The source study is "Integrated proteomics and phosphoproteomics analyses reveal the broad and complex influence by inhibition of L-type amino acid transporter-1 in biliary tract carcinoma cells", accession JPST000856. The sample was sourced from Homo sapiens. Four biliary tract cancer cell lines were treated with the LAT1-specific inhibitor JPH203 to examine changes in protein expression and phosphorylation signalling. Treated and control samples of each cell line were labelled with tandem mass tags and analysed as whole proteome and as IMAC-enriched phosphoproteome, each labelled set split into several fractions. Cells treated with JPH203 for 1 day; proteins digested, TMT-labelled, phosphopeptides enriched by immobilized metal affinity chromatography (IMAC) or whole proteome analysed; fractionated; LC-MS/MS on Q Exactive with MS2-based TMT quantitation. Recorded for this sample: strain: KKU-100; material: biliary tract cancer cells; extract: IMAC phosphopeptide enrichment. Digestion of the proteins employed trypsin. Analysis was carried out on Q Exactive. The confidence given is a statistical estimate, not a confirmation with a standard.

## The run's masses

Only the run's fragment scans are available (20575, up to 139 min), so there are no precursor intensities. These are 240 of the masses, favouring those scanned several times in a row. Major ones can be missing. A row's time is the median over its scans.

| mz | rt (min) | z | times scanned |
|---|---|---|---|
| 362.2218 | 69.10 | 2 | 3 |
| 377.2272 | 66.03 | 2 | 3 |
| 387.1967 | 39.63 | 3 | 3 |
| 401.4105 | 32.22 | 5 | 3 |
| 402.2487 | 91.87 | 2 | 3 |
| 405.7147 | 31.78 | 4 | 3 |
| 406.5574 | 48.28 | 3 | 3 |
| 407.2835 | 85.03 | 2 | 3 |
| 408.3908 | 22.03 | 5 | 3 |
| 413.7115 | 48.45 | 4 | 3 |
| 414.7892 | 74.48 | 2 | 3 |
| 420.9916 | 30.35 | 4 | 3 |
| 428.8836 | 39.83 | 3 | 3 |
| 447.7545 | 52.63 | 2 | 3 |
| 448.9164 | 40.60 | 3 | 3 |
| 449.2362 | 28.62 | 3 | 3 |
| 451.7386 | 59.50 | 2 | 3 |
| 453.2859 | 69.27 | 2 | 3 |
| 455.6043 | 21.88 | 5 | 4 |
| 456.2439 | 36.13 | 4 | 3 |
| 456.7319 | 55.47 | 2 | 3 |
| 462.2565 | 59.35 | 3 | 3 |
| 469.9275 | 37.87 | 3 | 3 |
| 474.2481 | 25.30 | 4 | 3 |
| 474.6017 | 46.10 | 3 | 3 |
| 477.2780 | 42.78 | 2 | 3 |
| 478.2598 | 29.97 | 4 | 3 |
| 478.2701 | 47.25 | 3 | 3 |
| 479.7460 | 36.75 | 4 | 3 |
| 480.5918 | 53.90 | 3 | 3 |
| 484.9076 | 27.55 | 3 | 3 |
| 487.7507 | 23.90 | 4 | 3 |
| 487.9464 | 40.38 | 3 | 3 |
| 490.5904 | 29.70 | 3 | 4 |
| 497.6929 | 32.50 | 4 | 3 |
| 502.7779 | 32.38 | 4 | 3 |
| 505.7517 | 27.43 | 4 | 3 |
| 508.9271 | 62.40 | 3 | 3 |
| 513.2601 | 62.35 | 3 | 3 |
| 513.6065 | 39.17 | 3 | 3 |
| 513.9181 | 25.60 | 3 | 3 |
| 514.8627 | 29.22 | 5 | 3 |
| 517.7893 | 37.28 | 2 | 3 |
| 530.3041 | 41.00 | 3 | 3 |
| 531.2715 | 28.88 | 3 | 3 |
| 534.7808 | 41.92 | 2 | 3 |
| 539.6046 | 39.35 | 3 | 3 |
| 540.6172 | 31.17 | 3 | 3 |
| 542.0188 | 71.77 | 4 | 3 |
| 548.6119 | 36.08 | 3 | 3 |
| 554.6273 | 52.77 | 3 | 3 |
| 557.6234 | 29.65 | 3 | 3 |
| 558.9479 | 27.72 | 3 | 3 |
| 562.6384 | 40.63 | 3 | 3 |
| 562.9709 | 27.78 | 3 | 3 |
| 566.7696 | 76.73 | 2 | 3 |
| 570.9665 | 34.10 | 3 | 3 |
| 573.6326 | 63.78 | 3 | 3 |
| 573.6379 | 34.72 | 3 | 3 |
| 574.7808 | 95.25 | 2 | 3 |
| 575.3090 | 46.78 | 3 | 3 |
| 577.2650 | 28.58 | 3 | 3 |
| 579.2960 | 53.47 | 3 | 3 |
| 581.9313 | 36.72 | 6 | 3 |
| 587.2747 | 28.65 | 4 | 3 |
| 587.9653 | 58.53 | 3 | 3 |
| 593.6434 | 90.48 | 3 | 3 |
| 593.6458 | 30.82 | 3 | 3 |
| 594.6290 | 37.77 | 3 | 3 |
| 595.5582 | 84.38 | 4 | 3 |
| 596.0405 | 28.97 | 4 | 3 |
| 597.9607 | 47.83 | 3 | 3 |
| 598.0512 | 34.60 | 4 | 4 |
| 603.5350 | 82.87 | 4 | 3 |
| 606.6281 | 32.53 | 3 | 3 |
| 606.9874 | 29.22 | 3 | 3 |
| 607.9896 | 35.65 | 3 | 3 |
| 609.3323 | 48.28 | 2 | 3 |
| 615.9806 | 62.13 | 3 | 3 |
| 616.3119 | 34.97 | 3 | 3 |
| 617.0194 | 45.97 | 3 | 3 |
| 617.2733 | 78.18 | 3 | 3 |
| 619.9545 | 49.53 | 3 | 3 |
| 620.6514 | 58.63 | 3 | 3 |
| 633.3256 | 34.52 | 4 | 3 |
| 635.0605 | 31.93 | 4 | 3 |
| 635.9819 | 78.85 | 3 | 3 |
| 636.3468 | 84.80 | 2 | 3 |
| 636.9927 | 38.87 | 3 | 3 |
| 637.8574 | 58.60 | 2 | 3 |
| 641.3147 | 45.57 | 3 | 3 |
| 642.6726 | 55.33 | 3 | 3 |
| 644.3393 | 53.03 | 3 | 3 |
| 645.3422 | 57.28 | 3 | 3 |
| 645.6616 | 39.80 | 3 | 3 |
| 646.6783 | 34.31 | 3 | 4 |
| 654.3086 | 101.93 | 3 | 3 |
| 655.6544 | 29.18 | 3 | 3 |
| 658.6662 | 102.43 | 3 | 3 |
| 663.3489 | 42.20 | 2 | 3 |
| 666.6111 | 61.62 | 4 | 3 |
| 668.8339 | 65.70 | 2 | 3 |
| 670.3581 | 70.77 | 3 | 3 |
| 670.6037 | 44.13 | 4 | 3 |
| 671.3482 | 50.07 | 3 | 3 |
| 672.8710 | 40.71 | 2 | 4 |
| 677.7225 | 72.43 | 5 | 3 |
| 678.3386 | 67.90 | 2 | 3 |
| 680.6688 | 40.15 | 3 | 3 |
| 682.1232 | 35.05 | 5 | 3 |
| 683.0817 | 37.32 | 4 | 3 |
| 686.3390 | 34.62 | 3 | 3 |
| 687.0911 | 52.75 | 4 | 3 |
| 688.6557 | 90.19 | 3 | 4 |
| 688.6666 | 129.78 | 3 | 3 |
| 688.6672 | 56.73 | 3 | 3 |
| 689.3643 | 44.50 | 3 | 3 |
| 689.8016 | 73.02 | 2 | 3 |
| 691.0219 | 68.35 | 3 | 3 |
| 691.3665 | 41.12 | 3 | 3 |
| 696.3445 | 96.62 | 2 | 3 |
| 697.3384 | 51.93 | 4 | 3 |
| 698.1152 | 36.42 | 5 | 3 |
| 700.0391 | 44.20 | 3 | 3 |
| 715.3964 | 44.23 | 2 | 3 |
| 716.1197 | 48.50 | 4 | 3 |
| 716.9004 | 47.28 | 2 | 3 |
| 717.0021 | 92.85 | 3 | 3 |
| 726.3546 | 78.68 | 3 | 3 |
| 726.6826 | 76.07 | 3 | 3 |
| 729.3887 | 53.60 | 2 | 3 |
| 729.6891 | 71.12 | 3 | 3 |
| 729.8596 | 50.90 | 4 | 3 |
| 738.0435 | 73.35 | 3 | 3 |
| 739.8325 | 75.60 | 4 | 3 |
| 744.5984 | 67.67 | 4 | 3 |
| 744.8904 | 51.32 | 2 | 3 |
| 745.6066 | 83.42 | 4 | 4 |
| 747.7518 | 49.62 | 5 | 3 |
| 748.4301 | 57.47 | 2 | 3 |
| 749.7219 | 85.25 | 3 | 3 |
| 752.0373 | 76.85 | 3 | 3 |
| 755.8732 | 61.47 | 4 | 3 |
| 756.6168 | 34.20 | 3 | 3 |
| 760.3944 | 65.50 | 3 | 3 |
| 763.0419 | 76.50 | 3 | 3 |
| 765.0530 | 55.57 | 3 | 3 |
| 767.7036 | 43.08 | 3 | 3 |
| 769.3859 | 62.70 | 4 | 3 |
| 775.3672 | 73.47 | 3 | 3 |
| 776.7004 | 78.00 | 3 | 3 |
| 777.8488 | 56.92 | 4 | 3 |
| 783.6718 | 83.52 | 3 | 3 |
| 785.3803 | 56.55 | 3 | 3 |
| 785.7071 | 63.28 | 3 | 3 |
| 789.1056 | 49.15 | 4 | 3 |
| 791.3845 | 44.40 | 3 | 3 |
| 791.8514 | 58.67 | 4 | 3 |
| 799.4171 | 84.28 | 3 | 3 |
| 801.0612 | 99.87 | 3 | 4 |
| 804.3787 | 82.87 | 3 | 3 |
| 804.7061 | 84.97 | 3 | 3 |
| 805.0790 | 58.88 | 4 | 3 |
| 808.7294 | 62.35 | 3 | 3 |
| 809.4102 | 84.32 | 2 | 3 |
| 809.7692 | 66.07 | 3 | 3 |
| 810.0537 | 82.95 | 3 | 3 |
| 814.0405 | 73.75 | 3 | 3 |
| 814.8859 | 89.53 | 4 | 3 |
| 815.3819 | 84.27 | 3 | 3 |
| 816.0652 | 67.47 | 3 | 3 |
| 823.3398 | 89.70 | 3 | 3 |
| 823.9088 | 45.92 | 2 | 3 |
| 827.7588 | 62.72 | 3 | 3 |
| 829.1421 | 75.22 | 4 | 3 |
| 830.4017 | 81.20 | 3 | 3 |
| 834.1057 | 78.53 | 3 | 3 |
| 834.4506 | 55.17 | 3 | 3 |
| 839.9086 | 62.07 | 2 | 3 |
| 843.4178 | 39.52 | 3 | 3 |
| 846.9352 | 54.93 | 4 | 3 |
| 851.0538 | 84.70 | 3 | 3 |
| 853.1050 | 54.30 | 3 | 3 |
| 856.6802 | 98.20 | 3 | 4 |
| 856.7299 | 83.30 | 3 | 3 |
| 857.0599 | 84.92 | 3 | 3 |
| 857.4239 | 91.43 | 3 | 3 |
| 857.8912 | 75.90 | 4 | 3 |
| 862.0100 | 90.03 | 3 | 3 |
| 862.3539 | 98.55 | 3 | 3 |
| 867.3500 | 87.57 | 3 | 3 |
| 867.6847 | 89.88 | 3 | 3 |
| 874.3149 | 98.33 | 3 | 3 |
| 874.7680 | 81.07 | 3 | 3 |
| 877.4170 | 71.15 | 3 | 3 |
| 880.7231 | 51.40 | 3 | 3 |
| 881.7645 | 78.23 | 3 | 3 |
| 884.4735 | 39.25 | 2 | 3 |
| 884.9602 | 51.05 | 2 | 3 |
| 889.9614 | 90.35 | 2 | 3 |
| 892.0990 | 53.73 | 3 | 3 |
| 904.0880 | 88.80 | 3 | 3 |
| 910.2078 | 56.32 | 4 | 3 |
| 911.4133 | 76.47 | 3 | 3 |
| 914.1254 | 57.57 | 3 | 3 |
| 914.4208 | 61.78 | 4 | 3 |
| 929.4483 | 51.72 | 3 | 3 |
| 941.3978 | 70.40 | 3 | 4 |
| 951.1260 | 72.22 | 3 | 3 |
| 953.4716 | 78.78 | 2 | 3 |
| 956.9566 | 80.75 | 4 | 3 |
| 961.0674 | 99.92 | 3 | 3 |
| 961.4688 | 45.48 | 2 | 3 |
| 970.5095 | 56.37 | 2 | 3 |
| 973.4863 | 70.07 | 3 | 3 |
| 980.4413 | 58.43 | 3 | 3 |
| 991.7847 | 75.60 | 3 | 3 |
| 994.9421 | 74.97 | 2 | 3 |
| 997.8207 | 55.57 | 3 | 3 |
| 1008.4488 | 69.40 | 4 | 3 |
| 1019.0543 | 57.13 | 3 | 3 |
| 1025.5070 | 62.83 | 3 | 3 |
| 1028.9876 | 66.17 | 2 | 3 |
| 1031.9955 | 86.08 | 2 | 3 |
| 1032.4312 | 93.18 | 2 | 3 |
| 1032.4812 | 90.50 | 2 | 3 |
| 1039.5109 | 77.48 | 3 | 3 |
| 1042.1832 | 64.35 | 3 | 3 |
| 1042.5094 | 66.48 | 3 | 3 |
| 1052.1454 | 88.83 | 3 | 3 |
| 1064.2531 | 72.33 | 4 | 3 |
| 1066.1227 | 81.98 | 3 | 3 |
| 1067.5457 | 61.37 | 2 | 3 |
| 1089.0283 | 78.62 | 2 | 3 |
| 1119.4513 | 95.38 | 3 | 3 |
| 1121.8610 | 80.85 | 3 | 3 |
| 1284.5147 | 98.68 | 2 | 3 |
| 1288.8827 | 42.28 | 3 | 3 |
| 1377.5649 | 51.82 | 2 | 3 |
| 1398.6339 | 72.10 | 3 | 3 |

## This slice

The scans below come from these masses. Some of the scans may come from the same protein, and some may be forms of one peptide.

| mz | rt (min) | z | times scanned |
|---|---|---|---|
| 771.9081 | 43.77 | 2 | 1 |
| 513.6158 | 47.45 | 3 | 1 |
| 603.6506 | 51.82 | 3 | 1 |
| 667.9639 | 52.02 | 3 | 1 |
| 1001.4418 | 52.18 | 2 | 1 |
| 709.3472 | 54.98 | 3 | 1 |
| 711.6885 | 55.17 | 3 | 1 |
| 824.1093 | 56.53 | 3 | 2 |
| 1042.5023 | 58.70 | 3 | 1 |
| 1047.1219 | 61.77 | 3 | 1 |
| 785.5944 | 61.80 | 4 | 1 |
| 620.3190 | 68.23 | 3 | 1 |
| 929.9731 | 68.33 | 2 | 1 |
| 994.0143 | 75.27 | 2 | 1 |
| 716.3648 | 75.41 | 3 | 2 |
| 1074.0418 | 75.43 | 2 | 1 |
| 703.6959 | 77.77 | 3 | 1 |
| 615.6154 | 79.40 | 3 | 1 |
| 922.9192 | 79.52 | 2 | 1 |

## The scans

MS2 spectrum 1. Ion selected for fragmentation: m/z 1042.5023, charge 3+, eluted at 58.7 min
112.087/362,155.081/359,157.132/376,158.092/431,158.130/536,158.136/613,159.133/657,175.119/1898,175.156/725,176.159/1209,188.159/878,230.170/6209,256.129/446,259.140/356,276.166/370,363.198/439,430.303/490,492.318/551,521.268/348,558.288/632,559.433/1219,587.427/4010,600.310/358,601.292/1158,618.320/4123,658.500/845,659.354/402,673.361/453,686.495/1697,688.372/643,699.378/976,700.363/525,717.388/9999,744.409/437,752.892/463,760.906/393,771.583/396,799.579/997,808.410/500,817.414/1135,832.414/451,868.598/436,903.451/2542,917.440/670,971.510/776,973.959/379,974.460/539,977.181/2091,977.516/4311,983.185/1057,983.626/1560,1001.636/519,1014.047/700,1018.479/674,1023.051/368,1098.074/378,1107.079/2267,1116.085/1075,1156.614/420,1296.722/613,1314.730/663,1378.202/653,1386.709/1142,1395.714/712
Candidate: [TMT6plex]-K[TMT6plex]VLS[Phospho]DS[Phospho]EDEEK[TMT6plex]DADVPGTSTR
Chance of being right: 99%
Ions assigned: 175.119 y(1) +R, 276.166 y(2) +T, 363.198 y(3) +S, 521.268 y(5) +GT, 618.320 y(6) +P, 717.388 y(7) +V, 832.414 y(8) +D, 903.451 y(9) +A, 1018.479 y(10) +D, 688.372 y(11)^2 +K[TMT6plex], 752.892 y(12)^2 +E, 817.414 y(13)^2 +E, 587.427 b(1) +[TMT6plex]-K[TMT6plex], 686.495 b(2) +V, 799.579 b(3) +L, 158.092 y(1)-17, 259.140 y(2)-17, 600.310 y(6)-18, 601.292 y(6)-17, 699.378 y(7)-18, 700.363 y(7)-17, 808.410 y(13)-18^2, 973.959 y(16)-98^2, 868.598 b(4)-98, 983.626 b(5)-98, 492.318 b(5)-98^2, 559.433 a(1), 658.500 a(2), 771.583 a(3), 155.081 internal PG, 256.129 internal PGT, 659.354 internal K[TMT6plex]DAD, 112.087 immonium R-17, 230.170 intact tag, 974.460 y(16)-98^2 13C

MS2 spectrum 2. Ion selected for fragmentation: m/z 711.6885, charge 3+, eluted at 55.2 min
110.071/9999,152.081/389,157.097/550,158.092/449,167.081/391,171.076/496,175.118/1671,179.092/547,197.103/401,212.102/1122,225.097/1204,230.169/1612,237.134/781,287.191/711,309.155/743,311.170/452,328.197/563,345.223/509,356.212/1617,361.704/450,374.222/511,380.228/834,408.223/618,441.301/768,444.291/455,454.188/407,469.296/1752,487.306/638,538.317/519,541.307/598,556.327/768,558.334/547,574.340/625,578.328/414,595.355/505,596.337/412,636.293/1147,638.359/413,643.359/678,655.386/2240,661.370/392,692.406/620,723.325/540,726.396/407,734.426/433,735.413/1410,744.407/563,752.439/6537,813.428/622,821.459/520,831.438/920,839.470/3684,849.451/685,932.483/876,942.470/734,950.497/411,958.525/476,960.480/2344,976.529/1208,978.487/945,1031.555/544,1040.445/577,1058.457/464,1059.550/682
Candidate: [TMT6plex]-GSISS[Phospho]TSEVHSPPNVGLR
Chance of being right: 40%
Other candidates: [TMT6plex]-GS[Phospho]ISSTSEVHSPPNVGLR, probability 30%; [TMT6plex]-GSISST[Phospho]SEVHSPPNVGLR, probability 10%; [TMT6plex]-GSIS[Phospho]STSEVHSPPNVGLR, probability 10%
These differ only in where the modification sits.
Ions assigned (top candidate): 175.118 y(1) +R, 345.223 y(3) +GL, 444.291 y(4) +V, 558.334 y(5) +N, 655.386 y(6) +P, 328.197 y(6)^2, 752.439 y(7) +P, 839.470 y(8) +S, 976.529 y(9) +H, 287.191 b(1) +[TMT6plex]-G, 374.222 b(2) +S, 487.306 b(3) +I, 574.340 b(4) +S, 1058.457 b(8), 158.092 y(1)-17, 541.307 y(5)-17, 638.359 y(6)-17, 735.413 y(7)-17, 821.459 y(8)-18, 958.525 y(9)-18, 356.212 b(2)-18, 469.296 b(3)-18, 556.327 b(4)-18, 643.359 b(5)-98, 723.325 b(5)-18, 744.407 b(6)-98, 831.438 b(7)-98, 960.480 b(8)-98, 1040.445 b(8)-18, 1059.550 b(9)-98, 157.097 internal VG, 197.103 internal HS-28, 212.102 internal PN, 225.097 internal HS, 237.134 internal VH, 309.155 internal PPN, 311.170 internal PNV, 408.223 internal PPNV, 578.328 internal PPNVGL, 110.071 immonium H, 230.169 intact tag

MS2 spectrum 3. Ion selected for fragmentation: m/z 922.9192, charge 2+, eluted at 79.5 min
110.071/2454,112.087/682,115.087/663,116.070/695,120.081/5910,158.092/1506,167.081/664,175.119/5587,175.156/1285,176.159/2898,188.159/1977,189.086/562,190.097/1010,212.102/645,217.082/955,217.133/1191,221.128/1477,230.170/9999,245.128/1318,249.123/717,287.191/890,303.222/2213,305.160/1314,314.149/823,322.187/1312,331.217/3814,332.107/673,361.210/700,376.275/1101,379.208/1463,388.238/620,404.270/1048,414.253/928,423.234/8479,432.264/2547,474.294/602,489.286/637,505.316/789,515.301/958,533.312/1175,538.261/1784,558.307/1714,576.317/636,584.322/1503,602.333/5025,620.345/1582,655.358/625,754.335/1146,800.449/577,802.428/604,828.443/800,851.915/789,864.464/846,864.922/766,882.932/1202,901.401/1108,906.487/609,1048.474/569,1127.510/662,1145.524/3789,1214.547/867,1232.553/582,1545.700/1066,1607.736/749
Candidate: [TMT6plex]-TTTS[Phospho]PFFSEDTFR
Chance of being right: 98%
Ions assigned: 175.119 y(1) +R, 322.187 y(2) +F, 423.234 y(3) +T, 538.261 y(4) +D, 754.335 y(6) +SE, 901.401 y(7) +F, 1048.474 y(8) +F, 1145.524 y(9) +P, 331.217 b(1) +[TMT6plex]-T, 432.264 b(2) +T, 533.312 b(3) +T, 158.092 y(1)-17, 305.160 y(2)-17, 1127.510 y(9)-18, 1214.547 y(10)-98, 414.253 b(2)-18, 515.301 b(3)-18, 602.333 b(4)-98, 303.222 a(1), 404.270 a(2), 505.316 a(3), 189.086 internal SE-28, 217.082 internal SE, 217.133 internal PF-28, 221.128 internal TF-28, 245.128 internal PF, 249.123 internal TF, 332.107 internal SED, 112.087 immonium R-17, 120.081 immonium F, 230.170 intact tag

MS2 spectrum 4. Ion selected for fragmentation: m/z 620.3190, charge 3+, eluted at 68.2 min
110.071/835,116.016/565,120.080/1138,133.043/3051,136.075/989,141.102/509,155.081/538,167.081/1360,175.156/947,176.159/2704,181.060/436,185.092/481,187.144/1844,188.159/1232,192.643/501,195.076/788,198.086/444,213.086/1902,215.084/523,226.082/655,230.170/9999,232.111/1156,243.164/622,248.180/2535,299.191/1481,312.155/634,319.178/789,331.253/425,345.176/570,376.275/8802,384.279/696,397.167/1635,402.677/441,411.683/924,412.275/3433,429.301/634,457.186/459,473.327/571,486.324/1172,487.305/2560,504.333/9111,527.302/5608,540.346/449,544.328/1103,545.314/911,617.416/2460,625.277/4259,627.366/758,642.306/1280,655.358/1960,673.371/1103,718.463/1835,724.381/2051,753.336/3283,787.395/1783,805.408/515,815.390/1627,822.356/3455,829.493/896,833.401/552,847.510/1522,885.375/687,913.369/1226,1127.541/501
Candidate: [TMT6plex]-S[Phospho]LDQC[Carbamidomethyl]VETLQK[TMT6plex]
Chance of being right: 99%
Ions assigned: 376.275 y(1) +K[TMT6plex], 504.333 y(2) +Q, 617.416 y(3) +L, 718.463 y(4) +T, 847.510 y(5) +E, 397.167 b(1) +[TMT6plex]-S[Phospho], 625.277 b(3) +LD, 753.336 b(4) +Q, 913.369 b(5) +C[Carbamidomethyl], 486.324 y(2)-18, 487.305 y(2)-17, 829.493 y(5)-18, 412.275 b(2)-98, 527.302 b(3)-98, 655.358 b(4)-98, 815.390 b(5)-98, 885.375 a(5), 133.043 immonium C(cam), 230.170 intact tag

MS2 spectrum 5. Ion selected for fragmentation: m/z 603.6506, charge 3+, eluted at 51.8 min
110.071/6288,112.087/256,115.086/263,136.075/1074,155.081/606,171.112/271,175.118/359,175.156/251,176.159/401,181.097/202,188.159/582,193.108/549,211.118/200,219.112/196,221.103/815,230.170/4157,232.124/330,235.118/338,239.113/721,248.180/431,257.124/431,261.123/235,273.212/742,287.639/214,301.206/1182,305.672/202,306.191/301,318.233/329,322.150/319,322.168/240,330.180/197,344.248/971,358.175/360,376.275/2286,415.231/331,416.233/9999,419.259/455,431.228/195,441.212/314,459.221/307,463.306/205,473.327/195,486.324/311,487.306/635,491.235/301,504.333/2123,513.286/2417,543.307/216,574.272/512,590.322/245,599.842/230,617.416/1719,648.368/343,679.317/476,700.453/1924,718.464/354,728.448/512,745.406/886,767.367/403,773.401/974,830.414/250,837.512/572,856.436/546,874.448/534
Candidate: [TMT6plex]-ADPPYTHT[Phospho]IQK[TMT6plex]
Chance of being right: 99%
Ions assigned: 376.275 y(1) +K[TMT6plex], 504.333 y(2) +Q, 617.416 y(3) +I, 301.206 b(1) +[TMT6plex]-A, 416.233 b(2) +D, 513.286 b(3) +P, 773.401 b(5) +PY, 874.448 b(6) +T, 486.324 y(2)-18, 487.306 y(2)-17, 700.453 y(4)-98, 837.512 y(5)-98, 419.259 y(5)-98^2, 599.842 y(8)-98^2, 648.368 y(9)-98^2, 856.436 b(6)-18, 273.212 a(1), 745.406 a(5), 211.118 internal TH-28, 221.103 internal TH-18, 239.113 internal TH, 261.123 internal PY, 358.175 internal PPY, 459.221 internal PPYT, 110.071 immonium H, 136.075 immonium Y, 230.170 intact tag

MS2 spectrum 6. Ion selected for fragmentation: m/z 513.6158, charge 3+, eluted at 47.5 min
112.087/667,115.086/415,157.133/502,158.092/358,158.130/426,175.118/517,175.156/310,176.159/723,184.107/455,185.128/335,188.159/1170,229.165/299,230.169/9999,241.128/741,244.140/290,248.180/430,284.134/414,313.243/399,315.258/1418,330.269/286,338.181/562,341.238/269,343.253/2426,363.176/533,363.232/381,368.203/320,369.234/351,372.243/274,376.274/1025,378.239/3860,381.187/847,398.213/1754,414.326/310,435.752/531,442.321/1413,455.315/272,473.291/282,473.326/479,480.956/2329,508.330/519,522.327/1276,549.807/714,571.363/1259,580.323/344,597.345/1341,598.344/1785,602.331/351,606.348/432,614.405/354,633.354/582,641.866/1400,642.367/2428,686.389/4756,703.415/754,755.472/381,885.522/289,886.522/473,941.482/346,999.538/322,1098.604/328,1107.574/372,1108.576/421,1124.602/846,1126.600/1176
Candidate: [TMT6plex]-LVEDK[TMT6plex]PGS[Phospho]R
Chance of being right: 99%
Ions assigned: 175.118 y(1) +R, 343.253 b(1) +[TMT6plex]-L, 442.321 b(2) +V, 571.363 b(3) +E, 686.389 b(4) +D, 522.327 b(5)^2 +K[TMT6plex], 158.092 y(1)-17, 244.140 y(2)-98, 398.213 y(4)-98, 755.472 y(5)-98, 378.239 y(5)-98^2, 435.752 y(6)-98^2, 999.538 y(7)-98, 1098.604 y(8)-98, 549.807 y(8)-98^2, 315.258 a(1), 414.326 a(2), 480.956 prec-98^3, 602.331 internal EDK[TMT6plex], 112.087 immonium R-17, 230.169 intact tag

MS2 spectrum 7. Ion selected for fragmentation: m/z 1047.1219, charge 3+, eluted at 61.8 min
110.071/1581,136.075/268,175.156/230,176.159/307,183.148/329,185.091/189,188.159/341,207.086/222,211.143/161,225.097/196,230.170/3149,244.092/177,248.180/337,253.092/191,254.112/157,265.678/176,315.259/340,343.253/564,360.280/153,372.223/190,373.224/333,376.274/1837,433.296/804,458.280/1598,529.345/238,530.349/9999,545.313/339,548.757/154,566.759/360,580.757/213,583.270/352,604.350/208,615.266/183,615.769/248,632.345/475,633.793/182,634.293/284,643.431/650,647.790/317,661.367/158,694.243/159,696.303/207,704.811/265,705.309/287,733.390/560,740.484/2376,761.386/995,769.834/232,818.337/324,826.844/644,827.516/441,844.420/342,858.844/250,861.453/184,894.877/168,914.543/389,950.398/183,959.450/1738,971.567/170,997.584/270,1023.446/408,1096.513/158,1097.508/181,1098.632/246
Candidate: [TMT6plex]-LDSSEM[Oxidation]DHS[Phospho]ENEDYTM[Oxidation]SSPLPGK[TMT6plex]
Chance of being right: 95%
Ions assigned: 376.274 y(1) +K[TMT6plex], 433.296 y(2) +G, 530.349 y(3) +P, 265.678 y(3)^2, 643.431 y(4) +L, 740.484 y(5) +P, 827.516 y(6) +S, 914.543 y(7) +S, 343.253 b(1) +[TMT6plex]-L, 458.280 b(2) +D, 545.313 b(3) +S, 632.345 b(4) +S, 761.386 b(5) +E, 1023.446 b(7) +M[Oxidation]D, 580.757 b(8)^2 +H, 997.584 y(8)-64, 1098.632 y(9)-64, 844.420 b(6)-64, 959.450 b(7)-64, 1096.513 b(8)-64, 615.266 b(9)-98^2, 858.844 b(13)-98^2, 315.259 a(1), 604.350 a(4), 733.390 a(5), 183.148 internal PL-28, 185.091 internal SP, 211.143 internal PL, 225.097 internal DH-28, 244.092 internal EN, 253.092 internal DH, 110.071 immonium H, 136.075 immonium Y, 230.170 intact tag, 615.769 b(9)-98^2 13C, 1097.508 b(8)-64 13C

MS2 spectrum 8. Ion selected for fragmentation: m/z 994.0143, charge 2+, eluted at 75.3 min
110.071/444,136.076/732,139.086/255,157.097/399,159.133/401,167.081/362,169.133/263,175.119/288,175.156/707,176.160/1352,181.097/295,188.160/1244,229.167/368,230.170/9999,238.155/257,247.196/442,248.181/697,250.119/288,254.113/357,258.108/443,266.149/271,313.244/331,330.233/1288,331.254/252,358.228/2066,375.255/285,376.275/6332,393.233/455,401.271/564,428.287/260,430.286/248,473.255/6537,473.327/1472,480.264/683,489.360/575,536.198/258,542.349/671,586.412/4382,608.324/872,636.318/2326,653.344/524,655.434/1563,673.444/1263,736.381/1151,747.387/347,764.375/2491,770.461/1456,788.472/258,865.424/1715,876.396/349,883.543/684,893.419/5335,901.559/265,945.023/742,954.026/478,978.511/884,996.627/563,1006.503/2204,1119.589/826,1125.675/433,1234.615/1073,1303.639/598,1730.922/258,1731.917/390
Candidate: [TMT6plex]-QDYQEILDS[Phospho]PIK[TMT6plex]
Chance of being right: 99%
Ions assigned: 376.275 y(1) +K[TMT6plex], 489.360 y(2) +I, 586.412 y(3) +P, 358.228 b(1) +[TMT6plex]-Q, 473.255 b(2) +D, 636.318 b(3) +Y, 764.375 b(4) +Q, 893.419 b(5) +E, 1006.503 b(6) +I, 1119.589 b(7) +L, 1234.615 b(8) +D, 655.434 y(4)-98, 736.381 y(4)-17, 770.461 y(5)-98, 883.543 y(6)-98, 996.627 y(7)-98, 1125.675 y(8)-98, 876.396 b(5)-17, 1303.639 b(9)-98, 330.233 a(1), 608.324 a(3), 865.424 a(5), 978.511 a(6), 945.023 prec-98^2, 258.108 internal QE, 536.198 internal DYQE, 136.076 immonium Y, 230.170 intact tag

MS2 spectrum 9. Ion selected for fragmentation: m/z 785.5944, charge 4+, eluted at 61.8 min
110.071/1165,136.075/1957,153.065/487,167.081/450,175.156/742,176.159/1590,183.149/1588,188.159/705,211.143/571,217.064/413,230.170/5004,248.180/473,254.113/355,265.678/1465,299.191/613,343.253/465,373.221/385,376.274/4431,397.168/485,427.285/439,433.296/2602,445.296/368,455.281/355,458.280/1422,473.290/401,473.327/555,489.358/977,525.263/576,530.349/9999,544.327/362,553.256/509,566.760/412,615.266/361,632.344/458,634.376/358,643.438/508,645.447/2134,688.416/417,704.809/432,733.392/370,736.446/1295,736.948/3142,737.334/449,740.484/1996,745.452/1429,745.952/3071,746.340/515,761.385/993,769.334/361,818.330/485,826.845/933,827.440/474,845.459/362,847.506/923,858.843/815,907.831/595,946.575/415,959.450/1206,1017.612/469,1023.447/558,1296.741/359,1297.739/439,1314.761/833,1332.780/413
Same neutral mass as scan 7, at another charge and at about the same time. Recurring here: that scan's b(5), b(7), y(1), y(2), y(3), y(3)^2, y(4) and y(5).
Candidate: [TMT6plex]-LDSSEM[Oxidation]DHS[Phospho]ENEDYTM[Oxidation]SSPLPGK[TMT6plex]
Chance of being right: 95%
Ions assigned: 376.274 y(1) +K[TMT6plex], 433.296 y(2) +G, 530.349 y(3) +P, 265.678 y(3)^2, 643.438 y(4) +L, 740.484 y(5) +P, 343.253 b(1) +[TMT6plex]-L, 458.280 b(2) +D, 632.344 b(4) +SS, 761.385 b(5) +E, 1023.447 b(7) +M[Oxidation]D, 907.831 b(13)^2, 959.450 b(7)-64, 615.266 b(9)-98^2, 858.843 b(13)-98^2, 733.392 a(5), 183.149 internal PL-28, 211.143 internal PL, 110.071 immonium H, 136.075 immonium Y, 230.170 intact tag

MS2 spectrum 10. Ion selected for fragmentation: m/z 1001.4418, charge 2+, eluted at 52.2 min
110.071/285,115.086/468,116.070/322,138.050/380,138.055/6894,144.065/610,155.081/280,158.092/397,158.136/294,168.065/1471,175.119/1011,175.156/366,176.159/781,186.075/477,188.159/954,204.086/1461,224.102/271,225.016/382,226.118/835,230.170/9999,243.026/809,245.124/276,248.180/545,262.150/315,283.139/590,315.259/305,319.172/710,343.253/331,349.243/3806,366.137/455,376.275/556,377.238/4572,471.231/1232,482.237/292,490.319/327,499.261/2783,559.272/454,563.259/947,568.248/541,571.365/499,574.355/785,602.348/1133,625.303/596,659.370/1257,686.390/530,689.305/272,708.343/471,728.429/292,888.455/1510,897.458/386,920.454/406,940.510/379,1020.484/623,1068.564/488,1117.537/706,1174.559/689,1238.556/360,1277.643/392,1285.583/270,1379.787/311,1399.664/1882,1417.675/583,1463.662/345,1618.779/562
Candidate: [TMT6plex]-FPQGPPSQM[Oxidation]GS[Phospho]PM[Oxidation]GSR
Chance of being right: 99%
Ions assigned: 175.119 y(1) +R, 262.150 y(2) +S, 319.172 y(3) +G, 563.259 y(5) +PM[Oxidation], 377.238 b(1) +[TMT6plex]-F, 602.348 b(3) +PQ, 659.370 b(4) +G, 940.510 b(7) +PPS, 1068.564 b(8) +Q, 158.092 y(1)-17, 245.124 y(2)-17, 499.261 y(5)-64, 689.305 y(7)-98, 349.243 a(1), 574.355 a(3), 283.139 internal PQG, 230.170 intact tag

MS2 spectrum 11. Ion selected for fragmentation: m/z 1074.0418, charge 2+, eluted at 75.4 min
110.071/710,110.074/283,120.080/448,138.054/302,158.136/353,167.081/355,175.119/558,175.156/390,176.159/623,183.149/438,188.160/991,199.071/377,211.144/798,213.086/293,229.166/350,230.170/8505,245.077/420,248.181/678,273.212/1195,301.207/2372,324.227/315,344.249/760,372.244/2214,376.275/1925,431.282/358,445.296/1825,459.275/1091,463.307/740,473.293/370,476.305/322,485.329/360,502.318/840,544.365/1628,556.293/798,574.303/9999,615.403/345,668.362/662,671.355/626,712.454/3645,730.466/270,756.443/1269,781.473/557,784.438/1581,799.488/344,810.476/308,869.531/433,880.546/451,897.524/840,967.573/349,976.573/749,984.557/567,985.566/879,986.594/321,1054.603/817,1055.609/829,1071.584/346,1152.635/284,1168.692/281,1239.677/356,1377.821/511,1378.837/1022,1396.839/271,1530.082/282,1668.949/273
Candidate: [TMT6plex]-AASDPLLSSVS[Phospho]PAVS[Phospho]K[TMT6plex]
Chance of being right: 65%
Other candidates: [TMT6plex]-AASDPLLSS[Phospho]VSPAVS[Phospho]K[TMT6plex], probability 30%
These differ only in where the modification sits.
Ions assigned (top candidate): 376.275 y(1) +K[TMT6plex], 301.207 b(1) +[TMT6plex]-A, 372.244 b(2) +A, 459.275 b(3) +S, 574.303 b(4) +D, 671.355 b(5) +P, 784.438 b(6) +L, 897.524 b(7) +L, 984.557 b(8) +S, 1071.584 b(9) +S, 445.296 y(2)-98, 544.365 y(3)-98, 615.403 y(4)-98, 712.454 y(5)-98, 556.293 b(4)-18, 1152.635 b(10)-18, 1239.677 b(11)-98, 273.212 a(1), 344.249 a(2), 431.282 a(3), 756.443 a(6), 869.531 a(7), 183.149 internal PL-28, 211.144 internal PL, 213.086 internal DP, 324.227 internal PLL, 230.170 intact tag

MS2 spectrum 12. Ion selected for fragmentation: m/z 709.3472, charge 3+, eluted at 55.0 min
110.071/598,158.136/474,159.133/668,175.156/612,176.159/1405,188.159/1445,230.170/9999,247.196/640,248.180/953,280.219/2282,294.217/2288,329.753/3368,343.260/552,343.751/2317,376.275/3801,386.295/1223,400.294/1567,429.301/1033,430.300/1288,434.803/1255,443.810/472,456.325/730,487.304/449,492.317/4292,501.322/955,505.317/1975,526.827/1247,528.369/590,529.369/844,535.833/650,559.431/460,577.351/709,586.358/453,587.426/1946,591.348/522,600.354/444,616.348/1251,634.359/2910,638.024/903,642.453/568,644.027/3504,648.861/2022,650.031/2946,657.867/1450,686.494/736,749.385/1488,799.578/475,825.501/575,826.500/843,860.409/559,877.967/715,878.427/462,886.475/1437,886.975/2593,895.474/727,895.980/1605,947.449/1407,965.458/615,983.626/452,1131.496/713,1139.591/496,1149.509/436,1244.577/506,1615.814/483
Relative to scan 1, the neutral mass is about 999.47 Da lighter. Shared peaks include that scan's b(1), b(2) and b(3).
Candidate: [TMT6plex]-K[TMT6plex]VLS[Phospho]DS[Phospho]EDEEK[TMT6plex]
Chance of being right: 99%
Ions assigned: 376.275 y(1) +K[TMT6plex], 505.317 y(2) +E, 634.359 y(3) +E, 749.385 y(4) +D, 878.427 y(5) +E, 587.426 b(1) +[TMT6plex]-K[TMT6plex], 294.217 b(1)^2, 686.494 b(2) +V, 343.751 b(2)^2, 799.578 b(3) +L, 400.294 b(3)^2, 487.304 y(2)-18, 616.348 y(3)-18, 860.409 y(5)-18, 947.449 y(6)-98, 434.803 b(4)-98^2, 983.626 b(5)-98, 492.317 b(5)-98^2, 559.431 a(1), 230.170 intact tag

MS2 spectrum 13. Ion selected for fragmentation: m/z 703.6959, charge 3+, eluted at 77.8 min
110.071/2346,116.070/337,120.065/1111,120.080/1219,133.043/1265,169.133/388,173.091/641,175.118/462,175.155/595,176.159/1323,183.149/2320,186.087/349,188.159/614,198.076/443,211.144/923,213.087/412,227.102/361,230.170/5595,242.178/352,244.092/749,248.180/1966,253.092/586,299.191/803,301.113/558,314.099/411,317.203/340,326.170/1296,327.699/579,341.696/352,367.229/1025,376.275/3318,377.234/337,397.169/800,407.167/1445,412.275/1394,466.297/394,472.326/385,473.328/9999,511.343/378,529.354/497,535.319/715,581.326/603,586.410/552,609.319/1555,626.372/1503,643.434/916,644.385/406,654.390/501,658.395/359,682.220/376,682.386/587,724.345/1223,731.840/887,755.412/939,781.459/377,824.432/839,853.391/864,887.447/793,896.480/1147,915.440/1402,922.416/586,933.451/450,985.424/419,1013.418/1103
Candidate: [TMT6plex]-S[Phospho]LVDEC[Carbamidomethyl]PLDQGLPK[TMT6plex]
Chance of being right: 99%
Ions assigned: 376.275 y(1) +K[TMT6plex], 473.328 y(2) +P, 586.410 y(3) +L, 643.434 y(4) +G, 397.169 b(1) +[TMT6plex]-S[Phospho], 609.319 b(3) +LV, 724.345 b(4) +D, 853.391 b(5) +E, 1013.418 b(6) +C[Carbamidomethyl], 412.275 b(2)-98, 511.343 b(3)-98, 626.372 b(4)-98, 755.412 b(5)-98, 915.440 b(6)-98, 581.326 a(3), 985.424 a(6), 301.113 internal DQG, 326.170 internal PLD, 133.043 immonium C(cam), 230.170 intact tag

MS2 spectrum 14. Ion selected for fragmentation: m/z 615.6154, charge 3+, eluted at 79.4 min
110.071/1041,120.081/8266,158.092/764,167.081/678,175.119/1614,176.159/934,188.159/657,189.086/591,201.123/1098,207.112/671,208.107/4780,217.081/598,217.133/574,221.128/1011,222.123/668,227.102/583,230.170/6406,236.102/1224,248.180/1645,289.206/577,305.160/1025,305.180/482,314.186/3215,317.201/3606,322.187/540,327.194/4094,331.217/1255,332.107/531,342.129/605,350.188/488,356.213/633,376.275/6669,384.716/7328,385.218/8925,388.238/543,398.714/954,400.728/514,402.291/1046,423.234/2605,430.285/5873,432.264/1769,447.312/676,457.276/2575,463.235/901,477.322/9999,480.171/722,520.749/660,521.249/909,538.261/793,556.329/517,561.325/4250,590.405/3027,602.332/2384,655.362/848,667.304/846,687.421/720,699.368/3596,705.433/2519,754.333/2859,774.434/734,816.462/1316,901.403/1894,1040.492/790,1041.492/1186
Same neutral mass as scan 3, in a different charge state and at about the same time. Recurring here: scan 3's b(1), b(2), y(1), y(2), y(3), y(4), y(6) and y(7).
Candidate: [TMT6plex]-TTTS[Phospho]PFFSEDTFR
Chance of being right: 60%
Other candidates: [TMT6plex]-TTT[Phospho]SPFFSEDTFR, probability 35%
These differ only in where the modification sits.
Ions assigned (top candidate): 175.119 y(1) +R, 322.187 y(2) +F, 423.234 y(3) +T, 538.261 y(4) +D, 667.304 y(5) +E, 754.333 y(6) +S, 901.403 y(7) +F, 331.217 b(1) +[TMT6plex]-T, 432.264 b(2) +T, 158.092 y(1)-17, 305.160 y(2)-17, 602.332 b(4)-98, 332.107 internal SED, 120.081 immonium F, 230.170 intact tag

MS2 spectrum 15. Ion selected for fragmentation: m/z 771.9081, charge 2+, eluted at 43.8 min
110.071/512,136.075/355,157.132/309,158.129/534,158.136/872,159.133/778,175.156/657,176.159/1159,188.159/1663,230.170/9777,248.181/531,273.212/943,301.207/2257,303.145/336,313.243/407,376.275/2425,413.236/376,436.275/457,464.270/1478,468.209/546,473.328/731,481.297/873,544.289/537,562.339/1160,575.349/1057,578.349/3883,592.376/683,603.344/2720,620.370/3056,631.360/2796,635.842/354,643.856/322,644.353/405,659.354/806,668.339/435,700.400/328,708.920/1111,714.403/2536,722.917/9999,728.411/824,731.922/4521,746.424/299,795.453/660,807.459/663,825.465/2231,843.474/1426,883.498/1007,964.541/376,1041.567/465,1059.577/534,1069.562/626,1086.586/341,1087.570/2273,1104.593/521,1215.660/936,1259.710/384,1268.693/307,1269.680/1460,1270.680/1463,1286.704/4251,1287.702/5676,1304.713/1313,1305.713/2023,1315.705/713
Candidate: [TMT6plex]-AYRPPS[Phospho]GEK[TMT6plex]
Chance of being right: 99%
Ions assigned: 376.275 y(1) +K[TMT6plex], 562.339 y(3) +GE, 301.207 b(1) +[TMT6plex]-A, 464.270 b(2) +Y, 620.370 b(3) +R, 631.360 y(4)-98, 728.411 y(5)-98, 825.465 y(6)-98, 413.236 y(6)-98^2, 603.344 b(3)-17, 700.400 b(4)-17, 883.498 b(6)-98, 1069.562 b(8)-98, 273.212 a(1), 436.275 a(2), 592.376 a(3), 722.917 prec-98^2, 136.075 immonium Y, 230.170 intact tag

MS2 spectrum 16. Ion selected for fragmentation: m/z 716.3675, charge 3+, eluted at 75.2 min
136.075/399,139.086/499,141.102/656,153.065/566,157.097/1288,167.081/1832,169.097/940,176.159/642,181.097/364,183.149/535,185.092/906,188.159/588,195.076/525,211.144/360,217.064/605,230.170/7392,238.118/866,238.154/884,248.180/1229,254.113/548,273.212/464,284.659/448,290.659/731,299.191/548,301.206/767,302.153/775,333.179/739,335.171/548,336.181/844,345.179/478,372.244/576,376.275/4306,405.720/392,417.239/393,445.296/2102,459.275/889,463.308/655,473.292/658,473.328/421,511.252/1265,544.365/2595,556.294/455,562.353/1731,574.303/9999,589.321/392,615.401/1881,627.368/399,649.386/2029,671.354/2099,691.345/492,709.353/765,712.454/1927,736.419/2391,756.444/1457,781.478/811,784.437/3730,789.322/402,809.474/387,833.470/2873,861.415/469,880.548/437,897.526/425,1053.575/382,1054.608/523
Candidate: [TMT6plex]-AASDPLLSSVS[Phospho]PAVS[Phospho]K[TMT6plex]
Chance of being right: 65%
Other candidates: [TMT6plex]-AASDPLLS[Phospho]SVSPAVS[Phospho]K[TMT6plex], probability 20%; [TMT6plex]-AASDPLLSS[Phospho]VSPAVS[Phospho]K[TMT6plex], probability 15%
These differ only in where the modification sits.
Ions assigned (top candidate): 376.275 y(1) +K[TMT6plex], 405.720 y(5)^2, 301.206 b(1) +[TMT6plex]-A, 372.244 b(2) +A, 459.275 b(3) +S, 574.303 b(4) +D, 671.354 b(5) +P, 784.437 b(6) +L, 897.526 b(7) +L, 445.296 y(2)-98, 544.365 y(3)-98, 615.401 y(4)-98, 712.454 y(5)-98, 556.294 b(4)-18, 1053.575 b(9)-18, 273.212 a(1), 756.444 a(6), 141.102 internal PA-28, 169.097 internal PA, 183.149 internal PL-28, 211.144 internal PL, 230.170 intact tag

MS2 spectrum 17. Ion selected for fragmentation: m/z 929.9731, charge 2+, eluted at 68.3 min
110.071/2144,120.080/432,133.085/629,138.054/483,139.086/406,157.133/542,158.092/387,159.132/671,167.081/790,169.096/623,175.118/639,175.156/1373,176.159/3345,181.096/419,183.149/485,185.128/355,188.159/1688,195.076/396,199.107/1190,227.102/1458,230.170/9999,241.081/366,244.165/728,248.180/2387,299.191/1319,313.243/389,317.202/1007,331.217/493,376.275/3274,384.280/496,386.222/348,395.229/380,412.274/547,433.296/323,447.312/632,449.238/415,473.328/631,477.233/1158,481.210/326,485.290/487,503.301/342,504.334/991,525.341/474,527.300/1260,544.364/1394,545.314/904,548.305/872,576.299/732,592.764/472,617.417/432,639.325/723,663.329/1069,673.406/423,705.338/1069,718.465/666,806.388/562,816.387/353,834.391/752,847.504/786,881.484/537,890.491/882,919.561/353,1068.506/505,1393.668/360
Same neutral mass as scan 4, at another charge and at about the same time. Shared peaks include scan 4's y(1), y(2), y(3), y(4) and y(5).
Candidate: [TMT6plex]-S[Phospho]LDQC[Carbamidomethyl]VETLQK[TMT6plex]
Chance of being right: 90%
Ions assigned: 376.275 y(1) +K[TMT6plex], 504.334 y(2) +Q, 617.417 y(3) +L, 718.465 y(4) +T, 847.504 y(5) +E, 412.274 b(2)-98, 527.300 b(3)-98, 230.170 intact tag

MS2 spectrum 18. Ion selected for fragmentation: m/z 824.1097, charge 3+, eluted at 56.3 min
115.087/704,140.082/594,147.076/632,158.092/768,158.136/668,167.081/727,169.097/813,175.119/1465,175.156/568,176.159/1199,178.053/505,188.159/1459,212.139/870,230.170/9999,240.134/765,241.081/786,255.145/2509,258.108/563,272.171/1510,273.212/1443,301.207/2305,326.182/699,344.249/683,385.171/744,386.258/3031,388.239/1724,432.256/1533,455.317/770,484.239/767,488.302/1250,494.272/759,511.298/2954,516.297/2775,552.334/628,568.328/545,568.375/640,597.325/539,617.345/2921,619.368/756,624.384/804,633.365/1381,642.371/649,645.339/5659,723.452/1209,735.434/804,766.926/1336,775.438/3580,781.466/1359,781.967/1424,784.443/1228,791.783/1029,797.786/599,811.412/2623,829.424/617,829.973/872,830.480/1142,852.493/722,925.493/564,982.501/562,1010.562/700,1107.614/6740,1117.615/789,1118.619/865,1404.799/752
Candidate: [TMT6plex]-ASQEPS[Phospho]PK[TMT6plex]PGTEVIPAAPR
Chance of being right: 99%
Ions assigned: 175.119 y(1) +R, 272.171 y(2) +P, 511.298 y(5) +PAA, 624.384 y(6) +I, 723.452 y(7) +V, 852.493 y(8) +E, 1010.562 y(10) +GT, 1107.614 y(11) +P, 781.466 y(13)^2 +PK[TMT6plex], 301.207 b(1) +[TMT6plex]-A, 388.239 b(2) +S, 516.297 b(3) +Q, 645.339 b(4) +E, 158.092 y(1)-17, 255.145 y(2)-17, 326.182 y(3)-17, 494.272 y(5)-17, 811.412 b(6)-98, 633.365 b(8)-98^2, 273.212 a(1), 488.302 a(3), 617.345 a(4), 169.097 internal PA, 240.134 internal PAA, 258.108 internal QE, 385.171 internal PGTE, 455.317 internal PK[TMT6plex], 484.239 internal PGTEV, 597.325 internal PGTEVI, 230.170 intact tag, 781.967 y(13)^2 13C

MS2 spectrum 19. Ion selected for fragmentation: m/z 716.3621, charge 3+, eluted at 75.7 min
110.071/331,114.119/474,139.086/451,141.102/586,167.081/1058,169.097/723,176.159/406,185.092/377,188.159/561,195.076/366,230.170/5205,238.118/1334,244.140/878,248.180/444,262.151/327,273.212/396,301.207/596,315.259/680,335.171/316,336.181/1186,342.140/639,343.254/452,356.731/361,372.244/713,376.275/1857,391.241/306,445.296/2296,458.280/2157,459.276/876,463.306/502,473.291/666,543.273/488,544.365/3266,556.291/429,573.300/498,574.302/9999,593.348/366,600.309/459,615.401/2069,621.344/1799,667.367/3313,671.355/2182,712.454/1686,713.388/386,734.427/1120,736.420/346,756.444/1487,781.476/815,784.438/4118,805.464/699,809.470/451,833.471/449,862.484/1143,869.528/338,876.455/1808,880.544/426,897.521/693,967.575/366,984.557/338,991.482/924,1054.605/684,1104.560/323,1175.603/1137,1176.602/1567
Candidate: [TMT6plex]-AASDPLLSSVS[Phospho]PAVS[Phospho]K[TMT6plex]
Chance of being right: 75%
Other candidates: [TMT6plex]-AASDPLLSS[Phospho]VSPAVS[Phospho]K[TMT6plex], probability 20%
These differ only in where the modification sits.
Ions assigned (top candidate): 376.275 y(1) +K[TMT6plex], 543.273 y(2) +S[Phospho], 301.207 b(1) +[TMT6plex]-A, 372.244 b(2) +A, 459.276 b(3) +S, 574.302 b(4) +D, 671.355 b(5) +P, 784.438 b(6) +L, 897.521 b(7) +L, 984.557 b(8) +S, 445.296 y(2)-98, 544.365 y(3)-98, 615.401 y(4)-98, 712.454 y(5)-98, 356.731 y(5)-98^2, 556.291 b(4)-18, 273.212 a(1), 756.444 a(6), 869.528 a(7), 141.102 internal PA-28, 169.097 internal PA, 230.170 intact tag

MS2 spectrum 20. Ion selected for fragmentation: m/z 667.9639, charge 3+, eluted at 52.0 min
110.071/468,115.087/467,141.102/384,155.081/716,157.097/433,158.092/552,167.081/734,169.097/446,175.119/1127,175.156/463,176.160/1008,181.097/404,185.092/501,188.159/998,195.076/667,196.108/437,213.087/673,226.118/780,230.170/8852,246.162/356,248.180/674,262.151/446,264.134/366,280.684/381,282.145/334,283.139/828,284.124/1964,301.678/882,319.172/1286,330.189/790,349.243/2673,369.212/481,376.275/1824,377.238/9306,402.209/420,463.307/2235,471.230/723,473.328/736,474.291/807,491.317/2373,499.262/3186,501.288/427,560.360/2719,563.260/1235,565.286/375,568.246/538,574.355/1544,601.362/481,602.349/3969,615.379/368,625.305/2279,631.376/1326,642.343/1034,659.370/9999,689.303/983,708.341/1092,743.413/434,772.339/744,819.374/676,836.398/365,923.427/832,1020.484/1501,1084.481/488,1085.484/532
The same neutral mass as scan 10, in a different charge state and at about the same time. Shared peaks include that scan's b(1), b(3), b(4), y(1), y(2), y(3) and y(5).
Candidate: [TMT6plex]-FPQGPPSQM[Oxidation]GS[Phospho]PM[Oxidation]GSR
Chance of being right: 95%
Ions assigned: 175.119 y(1) +R, 262.151 y(2) +S, 319.172 y(3) +G, 563.260 y(5) +PM[Oxidation], 377.238 b(1) +[TMT6plex]-F, 474.291 b(2) +P, 602.349 b(3) +Q, 659.370 b(4) +G, 158.092 y(1)-17, 402.209 y(4)-64, 499.262 y(5)-64, 689.303 y(7)-98, 642.343 b(4)-17, 349.243 a(1), 574.355 a(3), 631.376 a(4), 155.081 internal GP, 157.097 internal PS-28, 167.081 internal PS-18, 185.092 internal PS, 226.118 internal PQ, 264.134 internal PPS-18, 282.145 internal PPS, 283.139 internal PQG, 230.170 intact tag

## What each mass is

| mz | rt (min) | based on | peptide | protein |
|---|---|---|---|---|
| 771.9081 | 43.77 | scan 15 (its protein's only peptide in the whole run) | [TMT6plex]-AYRPPS[Phospho]GEK[TMT6plex] | NKTR (rests on one peptide) |
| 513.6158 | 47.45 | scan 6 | [TMT6plex]-LVEDK[TMT6plex]PGS[Phospho]R | SRSF4 |
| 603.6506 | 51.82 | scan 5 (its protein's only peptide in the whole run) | [TMT6plex]-ADPPYTHT[Phospho]IQK[TMT6plex] | EPS8 (rests on one peptide) |
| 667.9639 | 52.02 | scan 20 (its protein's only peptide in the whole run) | [TMT6plex]-FPQGPPSQM[Oxidation]GS[Phospho]PM[Oxidation]GSR | PSPC1 (rests on one peptide) |
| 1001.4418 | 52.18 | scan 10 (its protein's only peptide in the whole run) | [TMT6plex]-FPQGPPSQM[Oxidation]GS[Phospho]PM[Oxidation]GSR | PSPC1 (rests on one peptide) |
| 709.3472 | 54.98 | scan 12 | [TMT6plex]-K[TMT6plex]VLS[Phospho]DS[Phospho]EDEEK[TMT6plex] | PHIP |
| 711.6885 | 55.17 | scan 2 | [TMT6plex]-GSISS[Phospho]TSEVHSPPNVGLR (site uncertain) | PHIP |
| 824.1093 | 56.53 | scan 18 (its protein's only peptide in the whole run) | [TMT6plex]-ASQEPS[Phospho]PK[TMT6plex]PGTEVIPAAPR | FLYWCH2 (rests on one peptide) |
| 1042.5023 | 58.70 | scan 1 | [TMT6plex]-K[TMT6plex]VLS[Phospho]DS[Phospho]EDEEK[TMT6plex]DADVPGTSTR | PHIP |
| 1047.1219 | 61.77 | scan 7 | [TMT6plex]-LDSSEM[Oxidation]DHS[Phospho]ENEDYTM[Oxidation]SSPLPGK[TMT6plex] | PDS5B |
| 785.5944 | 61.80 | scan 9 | [TMT6plex]-LDSSEM[Oxidation]DHS[Phospho]ENEDYTM[Oxidation]SSPLPGK[TMT6plex] | PDS5B |
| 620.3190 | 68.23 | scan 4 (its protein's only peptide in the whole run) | [TMT6plex]-S[Phospho]LDQC[Carbamidomethyl]VETLQK[TMT6plex] | ZGPAT (rests on one peptide) |
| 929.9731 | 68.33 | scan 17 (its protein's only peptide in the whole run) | [TMT6plex]-S[Phospho]LDQC[Carbamidomethyl]VETLQK[TMT6plex] | ZGPAT (rests on one peptide) |
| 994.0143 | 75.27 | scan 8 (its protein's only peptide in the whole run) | [TMT6plex]-QDYQEILDS[Phospho]PIK[TMT6plex] | SLC35G2 (rests on one peptide) |
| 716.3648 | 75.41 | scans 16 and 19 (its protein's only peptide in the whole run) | [TMT6plex]-AASDPLLSSVS[Phospho]PAVS[Phospho]K[TMT6plex] (site uncertain) | TFE3 (rests on one peptide) |
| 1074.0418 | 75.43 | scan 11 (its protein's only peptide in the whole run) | [TMT6plex]-AASDPLLSSVS[Phospho]PAVS[Phospho]K[TMT6plex] (site uncertain) | TFE3 (rests on one peptide) |
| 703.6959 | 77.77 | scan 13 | [TMT6plex]-S[Phospho]LVDEC[Carbamidomethyl]PLDQGLPK[TMT6plex] | PRUNE1 |
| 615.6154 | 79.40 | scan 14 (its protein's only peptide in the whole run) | [TMT6plex]-TTTS[Phospho]PFFSEDTFR (site uncertain) | ZNF827 (rests on one peptide) |
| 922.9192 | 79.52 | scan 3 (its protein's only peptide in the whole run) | [TMT6plex]-TTTS[Phospho]PFFSEDTFR | ZNF827 (rests on one peptide) |

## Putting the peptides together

- Scans 1, 2 and 12: 3 peptides of PH-interacting protein (PHIP, Q8WWQ0). These scans cover residues 673-690 and 1278-1298 of its 1821 residues.